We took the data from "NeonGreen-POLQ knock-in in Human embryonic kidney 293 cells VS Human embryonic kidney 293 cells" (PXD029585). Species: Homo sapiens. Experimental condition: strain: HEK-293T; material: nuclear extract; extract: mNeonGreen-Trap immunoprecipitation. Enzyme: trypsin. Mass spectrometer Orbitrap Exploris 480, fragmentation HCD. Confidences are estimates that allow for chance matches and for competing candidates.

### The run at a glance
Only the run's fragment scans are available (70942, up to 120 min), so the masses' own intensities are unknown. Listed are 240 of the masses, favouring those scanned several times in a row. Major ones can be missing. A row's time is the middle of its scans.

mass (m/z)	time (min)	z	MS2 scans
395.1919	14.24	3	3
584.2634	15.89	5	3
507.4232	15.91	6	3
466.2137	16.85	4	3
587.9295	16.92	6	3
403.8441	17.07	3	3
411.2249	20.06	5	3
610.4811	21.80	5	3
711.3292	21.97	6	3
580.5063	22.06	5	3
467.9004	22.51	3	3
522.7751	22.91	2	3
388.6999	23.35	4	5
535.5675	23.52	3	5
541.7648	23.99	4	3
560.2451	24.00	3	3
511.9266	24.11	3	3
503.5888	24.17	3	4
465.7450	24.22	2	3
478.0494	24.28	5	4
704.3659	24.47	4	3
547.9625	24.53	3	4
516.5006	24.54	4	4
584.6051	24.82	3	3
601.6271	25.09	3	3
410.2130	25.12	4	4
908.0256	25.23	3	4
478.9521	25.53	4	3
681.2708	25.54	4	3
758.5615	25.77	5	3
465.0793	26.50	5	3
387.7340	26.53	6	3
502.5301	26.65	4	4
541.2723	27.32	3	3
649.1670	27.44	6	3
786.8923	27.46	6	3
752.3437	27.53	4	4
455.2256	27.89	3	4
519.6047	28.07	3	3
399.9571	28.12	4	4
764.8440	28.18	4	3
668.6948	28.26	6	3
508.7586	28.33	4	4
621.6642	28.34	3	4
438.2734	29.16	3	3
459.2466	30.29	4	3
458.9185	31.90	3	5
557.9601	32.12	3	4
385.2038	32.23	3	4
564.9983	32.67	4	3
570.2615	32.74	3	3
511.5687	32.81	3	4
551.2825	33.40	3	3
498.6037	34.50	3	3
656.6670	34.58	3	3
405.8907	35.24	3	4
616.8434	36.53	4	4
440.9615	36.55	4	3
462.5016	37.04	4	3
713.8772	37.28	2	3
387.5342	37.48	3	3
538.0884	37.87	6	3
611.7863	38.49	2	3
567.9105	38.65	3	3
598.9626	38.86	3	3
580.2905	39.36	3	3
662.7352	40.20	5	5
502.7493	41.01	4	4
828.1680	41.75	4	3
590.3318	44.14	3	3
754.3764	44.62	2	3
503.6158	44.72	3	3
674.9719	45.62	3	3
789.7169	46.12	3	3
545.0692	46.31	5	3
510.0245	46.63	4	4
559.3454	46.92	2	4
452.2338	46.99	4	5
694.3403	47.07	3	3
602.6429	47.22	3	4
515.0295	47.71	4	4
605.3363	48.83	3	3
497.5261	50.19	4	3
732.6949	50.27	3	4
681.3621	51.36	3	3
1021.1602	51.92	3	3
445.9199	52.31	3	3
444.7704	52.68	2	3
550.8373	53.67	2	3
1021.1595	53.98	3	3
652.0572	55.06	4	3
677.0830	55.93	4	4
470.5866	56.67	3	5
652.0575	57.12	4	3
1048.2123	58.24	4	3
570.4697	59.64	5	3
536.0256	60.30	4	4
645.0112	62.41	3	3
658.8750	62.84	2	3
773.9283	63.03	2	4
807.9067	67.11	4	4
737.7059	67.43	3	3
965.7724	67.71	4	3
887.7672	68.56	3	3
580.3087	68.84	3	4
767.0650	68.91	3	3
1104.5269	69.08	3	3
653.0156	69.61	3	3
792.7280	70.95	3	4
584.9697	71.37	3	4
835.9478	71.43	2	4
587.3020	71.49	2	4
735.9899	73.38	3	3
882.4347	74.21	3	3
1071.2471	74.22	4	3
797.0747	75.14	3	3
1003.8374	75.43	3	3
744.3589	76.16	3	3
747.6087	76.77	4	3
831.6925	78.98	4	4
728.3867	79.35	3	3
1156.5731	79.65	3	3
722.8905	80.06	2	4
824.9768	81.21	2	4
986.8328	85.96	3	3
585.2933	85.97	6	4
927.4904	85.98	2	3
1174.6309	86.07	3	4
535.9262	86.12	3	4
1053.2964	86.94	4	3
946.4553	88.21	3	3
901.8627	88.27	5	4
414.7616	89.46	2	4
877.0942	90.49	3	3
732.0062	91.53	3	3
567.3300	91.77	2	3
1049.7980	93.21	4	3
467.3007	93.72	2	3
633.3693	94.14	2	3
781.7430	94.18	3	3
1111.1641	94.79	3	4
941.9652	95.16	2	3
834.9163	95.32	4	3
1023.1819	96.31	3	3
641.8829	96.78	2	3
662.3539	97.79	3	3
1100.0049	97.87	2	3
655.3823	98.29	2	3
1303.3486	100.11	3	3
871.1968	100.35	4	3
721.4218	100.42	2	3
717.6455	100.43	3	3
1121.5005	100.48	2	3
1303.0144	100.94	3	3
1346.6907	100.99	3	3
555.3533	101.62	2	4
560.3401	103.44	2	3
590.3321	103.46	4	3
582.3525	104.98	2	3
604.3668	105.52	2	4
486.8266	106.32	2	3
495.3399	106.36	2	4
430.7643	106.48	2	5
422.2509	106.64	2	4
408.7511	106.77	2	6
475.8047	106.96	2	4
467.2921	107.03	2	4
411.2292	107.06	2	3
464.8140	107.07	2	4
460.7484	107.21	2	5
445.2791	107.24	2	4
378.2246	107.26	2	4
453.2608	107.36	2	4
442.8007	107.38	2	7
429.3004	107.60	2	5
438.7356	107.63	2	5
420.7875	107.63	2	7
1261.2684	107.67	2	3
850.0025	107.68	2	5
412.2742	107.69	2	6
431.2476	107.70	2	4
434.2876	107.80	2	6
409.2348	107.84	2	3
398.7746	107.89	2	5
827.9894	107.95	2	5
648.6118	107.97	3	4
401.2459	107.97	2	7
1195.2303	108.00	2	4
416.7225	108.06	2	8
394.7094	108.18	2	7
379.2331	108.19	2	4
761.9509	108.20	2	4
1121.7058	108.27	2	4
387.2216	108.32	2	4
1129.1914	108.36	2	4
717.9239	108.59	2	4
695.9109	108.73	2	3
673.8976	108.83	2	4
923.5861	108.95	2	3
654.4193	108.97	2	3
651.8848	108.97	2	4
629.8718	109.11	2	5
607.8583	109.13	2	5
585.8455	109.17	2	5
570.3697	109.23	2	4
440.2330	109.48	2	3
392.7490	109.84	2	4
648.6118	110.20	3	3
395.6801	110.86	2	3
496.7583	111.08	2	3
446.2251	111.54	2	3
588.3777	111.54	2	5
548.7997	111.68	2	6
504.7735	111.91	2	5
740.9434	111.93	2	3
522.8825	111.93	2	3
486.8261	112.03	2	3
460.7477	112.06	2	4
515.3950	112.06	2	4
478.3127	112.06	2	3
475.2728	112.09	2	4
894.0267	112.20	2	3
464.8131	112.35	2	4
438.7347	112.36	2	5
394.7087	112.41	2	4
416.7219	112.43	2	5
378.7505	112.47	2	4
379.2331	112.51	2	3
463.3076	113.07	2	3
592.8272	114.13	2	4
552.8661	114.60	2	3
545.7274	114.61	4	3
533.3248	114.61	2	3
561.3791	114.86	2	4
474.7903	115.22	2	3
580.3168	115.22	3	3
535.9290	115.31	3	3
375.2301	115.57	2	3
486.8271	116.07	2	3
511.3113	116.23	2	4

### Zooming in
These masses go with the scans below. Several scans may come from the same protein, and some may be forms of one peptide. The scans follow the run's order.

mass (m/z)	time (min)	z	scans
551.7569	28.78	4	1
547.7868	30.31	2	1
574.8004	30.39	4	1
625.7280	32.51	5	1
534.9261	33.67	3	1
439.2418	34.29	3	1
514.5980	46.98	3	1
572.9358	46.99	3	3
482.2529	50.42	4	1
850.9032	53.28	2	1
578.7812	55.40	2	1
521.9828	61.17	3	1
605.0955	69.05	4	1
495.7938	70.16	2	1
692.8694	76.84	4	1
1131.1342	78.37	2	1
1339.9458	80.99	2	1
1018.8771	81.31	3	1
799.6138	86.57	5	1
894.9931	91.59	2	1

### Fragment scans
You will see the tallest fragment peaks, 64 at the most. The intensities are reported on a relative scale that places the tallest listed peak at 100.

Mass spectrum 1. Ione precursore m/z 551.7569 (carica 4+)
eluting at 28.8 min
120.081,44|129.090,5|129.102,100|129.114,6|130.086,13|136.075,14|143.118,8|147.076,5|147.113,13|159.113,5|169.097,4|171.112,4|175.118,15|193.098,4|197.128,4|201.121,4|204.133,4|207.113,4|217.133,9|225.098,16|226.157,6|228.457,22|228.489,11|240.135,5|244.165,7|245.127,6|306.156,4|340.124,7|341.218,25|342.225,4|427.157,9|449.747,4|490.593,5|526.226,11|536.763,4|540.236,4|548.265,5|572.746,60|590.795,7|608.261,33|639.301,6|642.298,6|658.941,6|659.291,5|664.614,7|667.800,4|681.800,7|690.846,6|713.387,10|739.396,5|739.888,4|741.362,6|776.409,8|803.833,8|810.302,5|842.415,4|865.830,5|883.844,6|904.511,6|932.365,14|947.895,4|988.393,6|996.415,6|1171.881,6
Peptide call: ARREEEEEDAFEDEKPPK (strong)
Ions assigned: immonium F 120.081, y1-H2O 129.102, immonium R 129.114, y1-NH3 130.086, y1 147.113, y3++ 171.112, y2-H2O 226.157, y2 244.165, y3 341.218, b9++ 572.746, b10++ 608.261, b11++ 681.800, y6 713.387, b13++ 803.833

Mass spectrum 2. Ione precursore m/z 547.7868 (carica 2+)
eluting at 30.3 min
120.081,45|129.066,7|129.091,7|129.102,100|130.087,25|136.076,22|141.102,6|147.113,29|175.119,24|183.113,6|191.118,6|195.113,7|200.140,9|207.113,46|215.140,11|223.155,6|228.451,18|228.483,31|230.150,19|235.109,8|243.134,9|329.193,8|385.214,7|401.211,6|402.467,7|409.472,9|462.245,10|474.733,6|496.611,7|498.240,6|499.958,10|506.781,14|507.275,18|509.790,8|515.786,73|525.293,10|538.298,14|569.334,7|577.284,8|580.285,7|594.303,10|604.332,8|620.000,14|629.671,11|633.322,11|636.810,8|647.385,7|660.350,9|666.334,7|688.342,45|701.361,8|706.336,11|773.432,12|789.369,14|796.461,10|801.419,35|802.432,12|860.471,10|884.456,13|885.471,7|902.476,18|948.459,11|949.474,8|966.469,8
Peptide call: SFARPELM[+15.9949]K (very strong)
Ions assigned: immonium F 120.081, y1-H2O 129.102, y1-NH3 130.087, y1 147.113, a2 207.113, y2-CH4SO 230.150, b2 235.109, b7++ 401.211, b4 462.245, b8++ 474.733, precursor-CH4SO++ 515.786, y5 633.322, a6 660.350, b6 688.342, a7 773.432, y7-CH4SO 796.461, b7 801.419, y7 860.471, b8-CH4SO 884.456, b8 948.459

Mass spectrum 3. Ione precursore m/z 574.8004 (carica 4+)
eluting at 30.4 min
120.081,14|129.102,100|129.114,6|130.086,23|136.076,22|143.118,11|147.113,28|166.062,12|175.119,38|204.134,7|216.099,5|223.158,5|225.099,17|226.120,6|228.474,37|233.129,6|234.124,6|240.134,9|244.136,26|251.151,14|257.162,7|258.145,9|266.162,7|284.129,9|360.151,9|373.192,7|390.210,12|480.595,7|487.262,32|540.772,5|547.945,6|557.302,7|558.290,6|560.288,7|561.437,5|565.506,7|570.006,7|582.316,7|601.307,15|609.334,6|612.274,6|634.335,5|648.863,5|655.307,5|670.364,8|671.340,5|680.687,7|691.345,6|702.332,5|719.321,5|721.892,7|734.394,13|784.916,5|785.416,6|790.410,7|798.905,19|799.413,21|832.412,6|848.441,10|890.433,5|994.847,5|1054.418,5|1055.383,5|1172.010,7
Peptide call: KPQLSHYRVETQEVNPGASR (strong)
Ions assigned: immonium R 129.114, immonium Y 136.076, y1 175.119, int. GAS 216.099, int. PGA 226.120, y5++ 244.136, y4 390.210, y5 487.262, y6 601.307, b11++ 670.364, b12++ 734.394, b13-NH3++ 790.410, b13++ 798.905, b13++ 13C 799.413, b14++ 848.441

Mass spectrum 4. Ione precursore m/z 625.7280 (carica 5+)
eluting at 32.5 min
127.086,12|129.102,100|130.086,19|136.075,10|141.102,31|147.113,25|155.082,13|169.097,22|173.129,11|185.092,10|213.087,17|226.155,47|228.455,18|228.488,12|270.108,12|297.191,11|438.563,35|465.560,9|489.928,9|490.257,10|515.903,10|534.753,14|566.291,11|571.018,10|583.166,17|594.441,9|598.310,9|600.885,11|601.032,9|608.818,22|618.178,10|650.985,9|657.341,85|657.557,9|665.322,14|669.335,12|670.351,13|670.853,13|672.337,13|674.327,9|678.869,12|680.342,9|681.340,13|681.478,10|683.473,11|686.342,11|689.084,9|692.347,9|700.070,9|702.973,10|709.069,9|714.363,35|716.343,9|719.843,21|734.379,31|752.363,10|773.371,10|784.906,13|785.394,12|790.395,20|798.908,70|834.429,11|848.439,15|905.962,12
Peptide call: KPQLSHYRVETQEVNPGASRDQTSPAVK isolated at M+2 (strong)
Ions assigned: int. PG-CO 127.086, y1-H2O 129.102, y1-NH3 130.086, immonium Y 136.075, y1 147.113, int. PG 155.082, b3-NH3++ 169.097, int. SP 185.092, b2 226.155, y13+++ 438.563, b12+++ 489.928, b12+++ 13C 490.257, y12++ 608.818, y13++ 657.341, b11++ 670.351, b11++ 13C 670.853, y14++ 714.363, b12++ 734.379, b13-NH3++ 790.395, b13++ 798.908, b14++ 848.439

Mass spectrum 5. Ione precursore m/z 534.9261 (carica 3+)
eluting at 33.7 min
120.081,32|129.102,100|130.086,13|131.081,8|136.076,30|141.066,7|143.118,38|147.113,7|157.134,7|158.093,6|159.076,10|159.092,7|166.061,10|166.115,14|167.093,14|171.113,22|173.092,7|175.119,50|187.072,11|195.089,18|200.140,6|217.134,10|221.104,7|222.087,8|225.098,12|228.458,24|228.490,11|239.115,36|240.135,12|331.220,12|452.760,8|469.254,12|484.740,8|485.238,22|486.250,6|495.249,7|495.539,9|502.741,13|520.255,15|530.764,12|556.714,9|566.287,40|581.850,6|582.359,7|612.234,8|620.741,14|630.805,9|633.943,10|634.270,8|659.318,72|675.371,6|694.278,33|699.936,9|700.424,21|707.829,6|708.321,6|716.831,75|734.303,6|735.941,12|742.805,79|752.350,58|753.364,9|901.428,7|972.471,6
Peptide call: VADGEAAAGGEWASRR (very strong)
Ions assigned: a2 143.118, y1-NH3 158.093, immonium W 159.092, y2++ 166.115, b2 171.113, y1 175.119, y2 331.220, y9++ 495.249, y10++ 530.764, y11++ 566.287, y12++ 630.805, y13++ 659.318, y5 675.371, y14-H2O++ 707.829, y14-NH3++ 708.321, y14++ 716.831, y15++ 752.350, y8-NH3 901.428, y9-NH3 972.471

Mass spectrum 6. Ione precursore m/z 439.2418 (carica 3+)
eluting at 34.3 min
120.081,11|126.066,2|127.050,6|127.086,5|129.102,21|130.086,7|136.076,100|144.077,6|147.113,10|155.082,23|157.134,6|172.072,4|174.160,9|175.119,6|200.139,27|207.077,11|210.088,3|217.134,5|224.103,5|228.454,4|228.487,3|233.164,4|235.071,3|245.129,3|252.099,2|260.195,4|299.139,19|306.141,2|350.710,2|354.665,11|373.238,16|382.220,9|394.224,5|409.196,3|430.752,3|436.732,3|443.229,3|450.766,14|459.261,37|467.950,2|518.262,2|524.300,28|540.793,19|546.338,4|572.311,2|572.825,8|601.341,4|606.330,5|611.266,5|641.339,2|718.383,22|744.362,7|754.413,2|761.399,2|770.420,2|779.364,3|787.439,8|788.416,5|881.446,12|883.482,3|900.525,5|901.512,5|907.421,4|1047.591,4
Peptide call: NGPFINREQLK (very strong)
Ions assigned: immonium F 120.081, y1-H2O 129.102, y1-NH3 130.086, a2 144.077, y1 147.113, b2 172.072, b3-NH3 252.099, y2 260.195, y9+++ 382.220, y6++ 394.224, y7++ 450.766, y8++ 524.300, y9++ 572.825, y10++ 601.341, y6-NH3 770.420, y6 787.439, y7 900.525, y8 1047.591

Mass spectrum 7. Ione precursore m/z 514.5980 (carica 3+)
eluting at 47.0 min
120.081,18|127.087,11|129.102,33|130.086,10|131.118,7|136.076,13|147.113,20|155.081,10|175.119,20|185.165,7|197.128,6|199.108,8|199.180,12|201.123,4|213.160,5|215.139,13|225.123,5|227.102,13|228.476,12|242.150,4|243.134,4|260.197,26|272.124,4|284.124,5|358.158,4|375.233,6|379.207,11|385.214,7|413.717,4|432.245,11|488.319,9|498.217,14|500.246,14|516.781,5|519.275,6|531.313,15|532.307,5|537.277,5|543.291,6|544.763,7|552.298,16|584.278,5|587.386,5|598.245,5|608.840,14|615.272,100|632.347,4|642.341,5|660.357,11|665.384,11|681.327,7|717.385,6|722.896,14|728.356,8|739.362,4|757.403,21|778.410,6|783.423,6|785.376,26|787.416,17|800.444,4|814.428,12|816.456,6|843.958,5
Peptide call: REVDDLGPEVGDIK (very strong)
Ions assigned: int. GP-CO 127.087, y1-H2O 129.102, y1-NH3 130.086, y1 147.113, int. GP 155.081, int. PE-CO 199.108, int. PE 227.102, y2 260.197, int. VGD 272.124, int. GPE 284.124, y7++ 379.207, b3 385.214, y4 432.245, int. PEVGD 498.217, b4 500.246, y5 531.313, b11++ 584.278, b5-NH3 598.245, b5 615.272, y6-H2O 642.341, y6 660.357, b6 728.356, y7 757.403, b7 785.376, y8 814.428

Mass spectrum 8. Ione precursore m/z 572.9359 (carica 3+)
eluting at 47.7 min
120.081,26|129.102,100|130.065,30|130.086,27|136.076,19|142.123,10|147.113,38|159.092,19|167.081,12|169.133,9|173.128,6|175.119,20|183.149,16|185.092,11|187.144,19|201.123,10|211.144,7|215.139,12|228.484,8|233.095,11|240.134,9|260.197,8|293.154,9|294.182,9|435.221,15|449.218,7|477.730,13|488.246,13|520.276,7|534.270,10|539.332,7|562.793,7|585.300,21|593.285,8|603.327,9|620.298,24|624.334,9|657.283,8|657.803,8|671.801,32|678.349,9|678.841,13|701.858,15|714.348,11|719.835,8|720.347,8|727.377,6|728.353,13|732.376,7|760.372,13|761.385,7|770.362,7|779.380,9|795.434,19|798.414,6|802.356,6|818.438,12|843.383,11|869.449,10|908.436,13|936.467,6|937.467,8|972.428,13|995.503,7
Peptide call: LTSDAEKESVMM[+15.9949]FGR (weak); or LTSDAEKESVM[+15.9949]MFGR (weak)
The fragments leave the site open.
Ions assigned (first sequence): immonium F 120.081, y1 175.119, a2 187.144, b2 215.139, y5-CH4SO 593.285, y5 657.283, y14-CH4SO++ 770.362, y7-CH4SO 779.380, y14++ 802.356, y7 843.383, y8 972.428

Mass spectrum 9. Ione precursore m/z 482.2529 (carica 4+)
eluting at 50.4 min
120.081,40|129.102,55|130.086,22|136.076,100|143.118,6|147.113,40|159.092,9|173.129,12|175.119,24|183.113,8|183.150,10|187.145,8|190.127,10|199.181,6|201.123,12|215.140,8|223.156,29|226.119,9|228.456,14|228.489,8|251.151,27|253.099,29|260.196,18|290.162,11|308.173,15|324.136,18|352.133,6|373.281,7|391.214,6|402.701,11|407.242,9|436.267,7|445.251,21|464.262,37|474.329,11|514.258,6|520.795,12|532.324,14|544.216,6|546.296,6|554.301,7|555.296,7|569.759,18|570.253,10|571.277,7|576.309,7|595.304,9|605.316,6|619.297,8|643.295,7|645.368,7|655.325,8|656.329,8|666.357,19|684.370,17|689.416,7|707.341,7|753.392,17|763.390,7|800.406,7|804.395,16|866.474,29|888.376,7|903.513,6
Peptide call: HIGVGMYQHDVSQTLLK (very strong)
Ions assigned: y1-H2O 129.102, y1-NH3 130.086, immonium Y 136.076, y1 147.113, y3++ 187.145, int. TL 215.140, a2 223.156, b2 251.151, y2 260.196, b3-H2O 290.162, b3 308.173, int. GMY 352.133, y3 373.281, b4 407.242, a5 436.267, b5 464.262, y4 474.329, y9++ 520.795, int. YQHD 544.216, b10++ 569.759, y10-NH3++ 576.309, b6 595.304, b11++ 619.297, y11++ 666.357, y6 689.416, y8 903.513

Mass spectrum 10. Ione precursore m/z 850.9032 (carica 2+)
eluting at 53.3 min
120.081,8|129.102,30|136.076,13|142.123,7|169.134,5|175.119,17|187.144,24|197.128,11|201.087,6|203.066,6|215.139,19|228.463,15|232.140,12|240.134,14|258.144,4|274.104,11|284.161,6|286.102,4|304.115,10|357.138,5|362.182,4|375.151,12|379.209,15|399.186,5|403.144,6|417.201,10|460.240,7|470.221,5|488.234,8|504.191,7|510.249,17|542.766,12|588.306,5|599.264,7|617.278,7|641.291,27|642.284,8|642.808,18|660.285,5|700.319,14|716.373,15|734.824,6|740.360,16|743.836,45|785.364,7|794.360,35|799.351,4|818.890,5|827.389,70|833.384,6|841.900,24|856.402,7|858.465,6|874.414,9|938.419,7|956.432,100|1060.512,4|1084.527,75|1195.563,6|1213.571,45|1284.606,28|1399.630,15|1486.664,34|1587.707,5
Peptide call: LTSDAEKESVMMFGR (very strong)
Ions assigned: immonium F 120.081, y1 175.119, a2 187.144, b2-H2O 197.128, int. AE 201.087, int. SD 203.066, b2 215.139, y2 232.140, int. EK-H2O 240.134, int. EK 258.144, int. SDA 274.104, b3-H2O 284.161, int. TSD-H2O 286.102, int. TSD 304.115, y3-NH3 362.182, int. TSDA 375.151, y3 379.209, b4-H2O 399.186, int. SDAE 403.144, b4 417.201, a5 460.240, b5-H2O 470.221, b5 488.234, y4 510.249, y9++ 542.766, b6-H2O 599.264, b6 617.278, y5 641.291, y11++ 642.808, y12++ 700.319, y13-H2O++ 734.824, y6 740.360, y13++ 743.836, y14++ 794.360, y7 827.389, precursor-H2O++ 841.900, b8-H2O 856.402, b8 874.414, y8-H2O 938.419, y8 956.432, b10 1060.512, y9 1084.527, y10-H2O 1195.563, y10 1213.571, y11 1284.606, y12 1399.630, y13 1486.664, y14 1587.707

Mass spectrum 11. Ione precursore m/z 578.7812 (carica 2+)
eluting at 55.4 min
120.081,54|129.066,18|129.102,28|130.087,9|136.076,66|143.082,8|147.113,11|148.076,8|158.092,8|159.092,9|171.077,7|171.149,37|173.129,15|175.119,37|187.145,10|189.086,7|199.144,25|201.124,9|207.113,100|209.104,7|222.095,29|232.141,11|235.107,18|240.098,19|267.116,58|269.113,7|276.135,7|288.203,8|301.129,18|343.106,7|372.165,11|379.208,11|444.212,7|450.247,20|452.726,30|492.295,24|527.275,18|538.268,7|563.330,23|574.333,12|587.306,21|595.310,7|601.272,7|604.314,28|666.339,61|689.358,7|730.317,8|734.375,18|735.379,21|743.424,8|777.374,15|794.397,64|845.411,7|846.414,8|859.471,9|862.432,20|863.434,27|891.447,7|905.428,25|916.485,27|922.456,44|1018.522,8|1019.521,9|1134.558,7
Peptide call: SFQQCAGFIR (very strong)
Ions assigned: immonium F 120.081, y1-NH3 158.092, y1 175.119, a2 207.113, b2 235.107, int. AGF 276.135, y2 288.203, y4 492.295, y5 563.330, y6 666.339, y7-NH3 777.374, y7 794.397, y8-NH3 905.428, y8 922.456
Probably mixed in: MYSTDDGVQFHAFGR (3+, m/z 577.59): y2 232.141, y3 379.208, y4 450.247, y5 587.306, y6 734.375, y7 862.432, y9 1018.522

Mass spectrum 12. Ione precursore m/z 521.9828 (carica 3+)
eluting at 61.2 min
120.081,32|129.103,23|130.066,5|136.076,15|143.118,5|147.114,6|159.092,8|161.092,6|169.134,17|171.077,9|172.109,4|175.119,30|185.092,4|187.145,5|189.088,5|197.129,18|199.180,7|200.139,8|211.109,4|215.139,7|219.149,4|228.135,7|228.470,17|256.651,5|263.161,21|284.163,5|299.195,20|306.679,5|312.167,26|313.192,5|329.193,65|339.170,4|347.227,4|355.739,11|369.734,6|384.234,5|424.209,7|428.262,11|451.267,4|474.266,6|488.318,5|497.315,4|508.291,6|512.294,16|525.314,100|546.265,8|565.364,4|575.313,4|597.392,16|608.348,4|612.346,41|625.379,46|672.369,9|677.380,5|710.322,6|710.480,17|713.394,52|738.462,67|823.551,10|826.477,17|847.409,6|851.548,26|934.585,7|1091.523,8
Peptide call: NLRQLLLTSPVPGR (very strong)
Ions assigned: int. TS-CO 161.092, int. PV-CO 169.134, int. TS-H2O 171.077, y1 175.119, int. SP 185.092, int. LT-CO 187.145, int. TS 189.088, int. PV 197.129, a2 200.139, b2-NH3 211.109, int. LT 215.139, b2 228.135, b4++ 256.651, y5++ 263.161, int. SPV 284.163, y6++ 306.679, y3-NH3 312.167, b5++ 313.192, y3 329.193, b6++ 369.734, b3 384.234, y4 428.262, y5-NH3 508.291, b4 512.294, y5 525.314, b5-NH3 608.348, y6 612.346, b5 625.379, y7 713.394, b6 738.462, a7 823.551, y8 826.477, b7 851.548, b8-H2O 934.585

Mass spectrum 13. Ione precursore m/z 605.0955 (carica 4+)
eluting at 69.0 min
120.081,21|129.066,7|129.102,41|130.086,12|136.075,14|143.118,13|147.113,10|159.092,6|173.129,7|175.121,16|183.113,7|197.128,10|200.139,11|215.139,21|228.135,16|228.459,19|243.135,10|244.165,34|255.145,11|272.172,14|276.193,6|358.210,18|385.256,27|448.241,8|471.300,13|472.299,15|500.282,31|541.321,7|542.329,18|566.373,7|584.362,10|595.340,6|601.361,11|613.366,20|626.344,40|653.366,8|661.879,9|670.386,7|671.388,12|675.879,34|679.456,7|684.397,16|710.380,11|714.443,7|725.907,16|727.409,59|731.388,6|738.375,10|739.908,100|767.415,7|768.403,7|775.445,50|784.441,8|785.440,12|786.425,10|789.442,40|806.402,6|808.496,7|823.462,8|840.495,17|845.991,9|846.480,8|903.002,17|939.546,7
Peptide call: RSLGLGPGERVEVQVLNIDIPR (very strong)
Ions assigned: y1 175.121, int. VQ-CO 200.139, int. VQ 228.135, y2-NH3 255.145, y2 272.172, y3 385.256, y4 500.282, y5 613.366, b12++ 626.344, b13++ 675.879, y6-NH3 710.380, y6 727.409, b14-NH3++ 731.388, b14++ 739.908, b15++ 789.442, y7-NH3 823.462, y7 840.495, b16++ 845.991, b17++ 903.002

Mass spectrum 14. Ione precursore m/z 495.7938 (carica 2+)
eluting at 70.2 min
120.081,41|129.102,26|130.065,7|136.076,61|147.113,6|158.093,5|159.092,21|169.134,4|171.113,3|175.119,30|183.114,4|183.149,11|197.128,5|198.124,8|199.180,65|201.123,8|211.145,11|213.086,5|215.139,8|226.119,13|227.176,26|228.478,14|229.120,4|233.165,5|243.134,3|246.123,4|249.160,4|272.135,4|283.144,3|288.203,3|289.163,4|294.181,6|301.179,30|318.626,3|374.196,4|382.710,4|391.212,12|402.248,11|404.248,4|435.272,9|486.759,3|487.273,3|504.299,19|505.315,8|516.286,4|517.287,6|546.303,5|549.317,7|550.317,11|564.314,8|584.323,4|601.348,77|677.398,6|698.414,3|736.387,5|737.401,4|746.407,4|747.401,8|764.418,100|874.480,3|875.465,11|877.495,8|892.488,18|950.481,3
Peptide call: LIYPLLCR (very strong)
Ions assigned: immonium Y 136.076, y1-NH3 158.093, y1 175.119, int. PL-CO 183.149, a2 199.180, int. PL 211.145, b2 227.176, y5++ 301.179, y6-NH3++ 374.196, y6++ 382.710, y3 391.212, y4 504.299, y5-NH3 584.323, y5 601.348, y6 764.418, y7 877.495

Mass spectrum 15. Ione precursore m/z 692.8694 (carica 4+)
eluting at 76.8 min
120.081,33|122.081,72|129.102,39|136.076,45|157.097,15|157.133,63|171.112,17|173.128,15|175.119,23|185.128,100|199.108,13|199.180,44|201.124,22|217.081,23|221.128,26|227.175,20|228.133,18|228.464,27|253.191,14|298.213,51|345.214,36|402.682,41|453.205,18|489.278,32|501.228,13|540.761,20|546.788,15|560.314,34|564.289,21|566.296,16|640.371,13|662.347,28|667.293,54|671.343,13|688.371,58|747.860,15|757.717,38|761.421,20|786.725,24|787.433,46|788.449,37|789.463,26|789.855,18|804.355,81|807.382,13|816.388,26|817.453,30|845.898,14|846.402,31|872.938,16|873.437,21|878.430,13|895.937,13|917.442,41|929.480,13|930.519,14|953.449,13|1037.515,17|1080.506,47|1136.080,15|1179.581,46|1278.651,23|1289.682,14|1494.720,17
Peptide call: LAIISPTSQILHTDVVYLHCGQGFR (very strong)
Ions assigned: immonium F 120.081, immonium Y 136.076, a2 157.133, int. PT-CO 171.112, int. IS-CO 173.128, y1 175.119, b2 185.128, int. PT 199.108, int. II-CO 199.180, int. IS 201.124, int. TD 217.081, int. II 227.175, b3 298.213, y7++ 402.682, y9++ 540.761, y5 564.289, int. PTSQIL 640.371, y6 667.293, precursor-H2O++++ 688.371, y13++ 747.860, y20+++ 757.717, y21+++ 786.725, y7 804.355, y14-H2O++ 807.382, y14++ 816.388, y15++ 872.938, y15++ 13C 873.437, y8 917.442, y16++ 929.480, y9 1080.506, y20++ 1136.080, y10 1179.581, y11 1278.651, y13 1494.720

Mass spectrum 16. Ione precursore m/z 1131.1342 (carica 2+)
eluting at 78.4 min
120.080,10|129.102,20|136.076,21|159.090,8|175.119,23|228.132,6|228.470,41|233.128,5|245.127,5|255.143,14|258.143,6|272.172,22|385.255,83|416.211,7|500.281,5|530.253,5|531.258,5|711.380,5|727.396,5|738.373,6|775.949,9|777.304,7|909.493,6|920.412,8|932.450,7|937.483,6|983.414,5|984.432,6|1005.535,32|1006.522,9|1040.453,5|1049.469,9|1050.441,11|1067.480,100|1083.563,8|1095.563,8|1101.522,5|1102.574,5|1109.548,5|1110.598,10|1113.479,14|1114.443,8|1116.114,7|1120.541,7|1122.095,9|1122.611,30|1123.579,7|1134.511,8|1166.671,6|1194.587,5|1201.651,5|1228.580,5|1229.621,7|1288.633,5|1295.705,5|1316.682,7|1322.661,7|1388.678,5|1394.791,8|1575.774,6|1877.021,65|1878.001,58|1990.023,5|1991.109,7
Against scan 13, this peptide measures about 156.10 Da lighter. The peaks in common include that scan's y1, y2, y3, y4 and y6.
Peptide call: SLGLGPGERVEVQVLNIDIPR (strong)
Ions assigned: y1 175.119, int. GLG 228.132, y2-NH3 255.143, b3 258.143, y2 272.172, y3 385.255, y4 500.281, b8 711.380, y6 727.396, y13++ 775.949, b11 1095.563, precursor-NH3++ 1122.611, y10 1166.671, y12 1394.791, b18 1877.021

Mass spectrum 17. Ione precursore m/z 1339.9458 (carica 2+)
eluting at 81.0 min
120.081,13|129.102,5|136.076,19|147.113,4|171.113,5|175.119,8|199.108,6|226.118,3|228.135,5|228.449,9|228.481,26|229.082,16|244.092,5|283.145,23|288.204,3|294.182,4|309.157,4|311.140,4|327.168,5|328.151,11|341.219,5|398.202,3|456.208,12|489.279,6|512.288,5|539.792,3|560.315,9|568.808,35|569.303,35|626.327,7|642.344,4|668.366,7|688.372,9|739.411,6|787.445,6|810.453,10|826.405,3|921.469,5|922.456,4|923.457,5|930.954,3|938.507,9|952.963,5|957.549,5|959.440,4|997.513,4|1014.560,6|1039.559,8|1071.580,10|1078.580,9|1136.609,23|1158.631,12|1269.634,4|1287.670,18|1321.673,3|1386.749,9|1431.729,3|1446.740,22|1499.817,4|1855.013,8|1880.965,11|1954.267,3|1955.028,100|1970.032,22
Peptide call: no peptide assigned

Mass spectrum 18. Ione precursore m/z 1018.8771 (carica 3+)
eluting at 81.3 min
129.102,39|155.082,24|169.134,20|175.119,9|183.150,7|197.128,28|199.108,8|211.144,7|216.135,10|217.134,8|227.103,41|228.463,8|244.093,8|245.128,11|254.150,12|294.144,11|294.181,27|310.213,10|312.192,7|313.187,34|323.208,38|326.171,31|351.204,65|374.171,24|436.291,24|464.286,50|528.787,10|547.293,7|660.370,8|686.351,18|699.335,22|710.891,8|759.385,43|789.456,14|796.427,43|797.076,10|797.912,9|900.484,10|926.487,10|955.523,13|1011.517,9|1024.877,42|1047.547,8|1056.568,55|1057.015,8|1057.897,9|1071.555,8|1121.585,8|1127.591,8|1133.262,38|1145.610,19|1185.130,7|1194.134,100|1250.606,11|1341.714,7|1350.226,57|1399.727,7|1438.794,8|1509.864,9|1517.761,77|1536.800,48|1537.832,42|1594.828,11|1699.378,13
Peptide call: [+42.0106]-ATRVEVGSITPLTAVPGLGEMGKEETLTR (weak)
Ions assigned: y1 175.119, int. VPG 254.150, int. ITP-H2O 294.181, int. ITP 312.192, b10++ 528.787, b14-H2O++ 710.891, y14++ 759.385, b9 955.523, b10 1056.568, b23-NH3++ 1145.610, y11 1250.606, b14 1438.794, y14 1517.761

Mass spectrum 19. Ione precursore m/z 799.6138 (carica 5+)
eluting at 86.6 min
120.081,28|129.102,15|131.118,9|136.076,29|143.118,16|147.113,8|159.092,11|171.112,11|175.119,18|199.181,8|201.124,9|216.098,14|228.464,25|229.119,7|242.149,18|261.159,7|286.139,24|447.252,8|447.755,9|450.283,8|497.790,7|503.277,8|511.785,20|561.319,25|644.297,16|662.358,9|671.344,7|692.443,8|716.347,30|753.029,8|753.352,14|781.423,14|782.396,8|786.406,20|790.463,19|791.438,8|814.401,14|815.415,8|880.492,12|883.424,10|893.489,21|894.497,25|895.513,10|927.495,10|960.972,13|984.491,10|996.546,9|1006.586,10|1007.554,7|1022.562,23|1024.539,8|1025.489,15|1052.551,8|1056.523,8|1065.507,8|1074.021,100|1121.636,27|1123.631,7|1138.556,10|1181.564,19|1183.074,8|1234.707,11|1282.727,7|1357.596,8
Peptide call: LQTTVHTLQVIIDGLSQPESFDFRTDFDKPDFKR (strong)
Ions assigned: immonium F 120.081, int. GL-CO 143.118, int. GL 171.112, y1 175.119, int. TV 201.124, int. SQ 216.098, int. ID 229.119, b2 242.149, int. IDG 286.139, b8++ 447.755, y3 450.283, b9-NH3++ 503.277, b9++ 511.785, b10++ 561.319, y5 662.358, y17+++ 716.347, b7 781.423, y12++ 786.406, y6 790.463, b8 894.497, y15++ 960.972, b9 1022.562, y16++ 1025.489, y8 1052.551, y17-NH3++ 1065.507, y17++ 1074.021, b10 1121.636, y19++ 1181.564, b11 1234.707

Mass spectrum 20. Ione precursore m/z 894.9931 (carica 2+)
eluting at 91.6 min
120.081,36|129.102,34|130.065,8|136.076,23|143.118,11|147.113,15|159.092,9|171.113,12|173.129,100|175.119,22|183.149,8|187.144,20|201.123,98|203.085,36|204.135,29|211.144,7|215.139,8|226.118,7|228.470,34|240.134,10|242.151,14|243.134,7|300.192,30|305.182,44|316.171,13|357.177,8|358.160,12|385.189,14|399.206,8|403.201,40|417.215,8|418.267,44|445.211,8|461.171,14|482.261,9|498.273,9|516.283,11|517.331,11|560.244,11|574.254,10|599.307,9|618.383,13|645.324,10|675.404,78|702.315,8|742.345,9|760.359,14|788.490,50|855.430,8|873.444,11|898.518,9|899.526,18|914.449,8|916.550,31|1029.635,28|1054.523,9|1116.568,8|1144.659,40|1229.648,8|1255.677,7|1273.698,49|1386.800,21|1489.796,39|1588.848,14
Peptide call: SIVCLEDLQIGTVLTGK (very strong)
Ions assigned: y1-H2O 129.102, int. IG-CO 143.118, y1 147.113, int. IG 171.113, a2 173.129, int. LT-CO 187.144, b2 201.123, int. VC 203.085, y2 204.135, int. LT 215.139, int. LQ 242.151, int. LE 243.134, b3 300.192, y3 305.182, int. IVC 316.171, int. DLQ 357.177, int. LED 358.160, b4-H2O 385.189, b4 403.201, y4 418.267, int. VCLE 445.211, int. CLED 461.171, b5-H2O 498.273, b5 516.283, y5 517.331, y6 618.383, b6 645.324, y7 675.404, b7-H2O 742.345, b7 760.359, y8 788.490, b8-H2O 855.430, b8 873.444, y9-NH3 899.526, y9 916.550, y10 1029.635, y11 1144.659, y12-H2O 1255.677, y12 1273.698, y13 1386.800, y14 1489.796, y15 1588.848

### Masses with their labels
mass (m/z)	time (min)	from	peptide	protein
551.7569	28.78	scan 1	ARREEEEEDAFEDEKPPK	XPC
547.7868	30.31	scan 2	SFARPELM[+15.9949]K	SRBD1
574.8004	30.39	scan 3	KPQLSHYRVETQEVNPGASR	KIAA1671
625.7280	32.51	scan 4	KPQLSHYRVETQEVNPGASRDQTSPAVK isolated at M+2	KIAA1671
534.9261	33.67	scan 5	VADGEAAAGGEWASRR	KIAA1671
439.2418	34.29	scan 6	NGPFINREQLK	SRBD1
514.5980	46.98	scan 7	REVDDLGPEVGDIK	DHX15
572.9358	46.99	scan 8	LTSDAEKESVMM[+15.9949]FGR (site uncertain)	SRBD1
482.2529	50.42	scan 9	HIGVGMYQHDVSQTLLK	SRBD1
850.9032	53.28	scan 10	LTSDAEKESVMMFGR	SRBD1
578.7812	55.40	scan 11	SFQQCAGFIR	SRBD1
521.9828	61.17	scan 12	NLRQLLLTSPVPGR	SRBD1
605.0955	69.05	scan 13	RSLGLGPGERVEVQVLNIDIPR	SRBD1
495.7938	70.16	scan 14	LIYPLLCR	SRBD1
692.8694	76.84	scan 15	LAIISPTSQILHTDVVYLHCGQGFR	SRBD1
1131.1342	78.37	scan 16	SLGLGPGERVEVQVLNIDIPR	SRBD1
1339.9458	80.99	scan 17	unassigned	-
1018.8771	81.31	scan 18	[+42.0106]-ATRVEVGSITPLTAVPGLGEMGKEETLTR (uncertain)	KIAA1671, if the peptide is right
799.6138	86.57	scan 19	LQTTVHTLQVIIDGLSQPESFDFRTDFDKPDFKR	SRBD1
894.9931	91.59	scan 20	SIVCLEDLQIGTVLTGK	SRBD1

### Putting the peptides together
- Scans 2, 6, 8, 9, 10, 11, 12, 13, 14, 15, 16, 19 and 20: 12 peptides of S1 RNA-binding domain-containing protein 1 (SRBD1, Q8N5C6). These scans cover residues 475-483, 496-503, 509-537, 552-576, 676-692, 739-749, 758-767, 875-925 and 963-984 of its 995 residues.
- Scans 3, 4 and 5: 3 peptides of Uncharacterized protein KIAA1671 (KIAA1671, Q9BY89). These scans cover residues 420-435 and 989-1016 of its 1806 residues. Scan 18 may belong here too.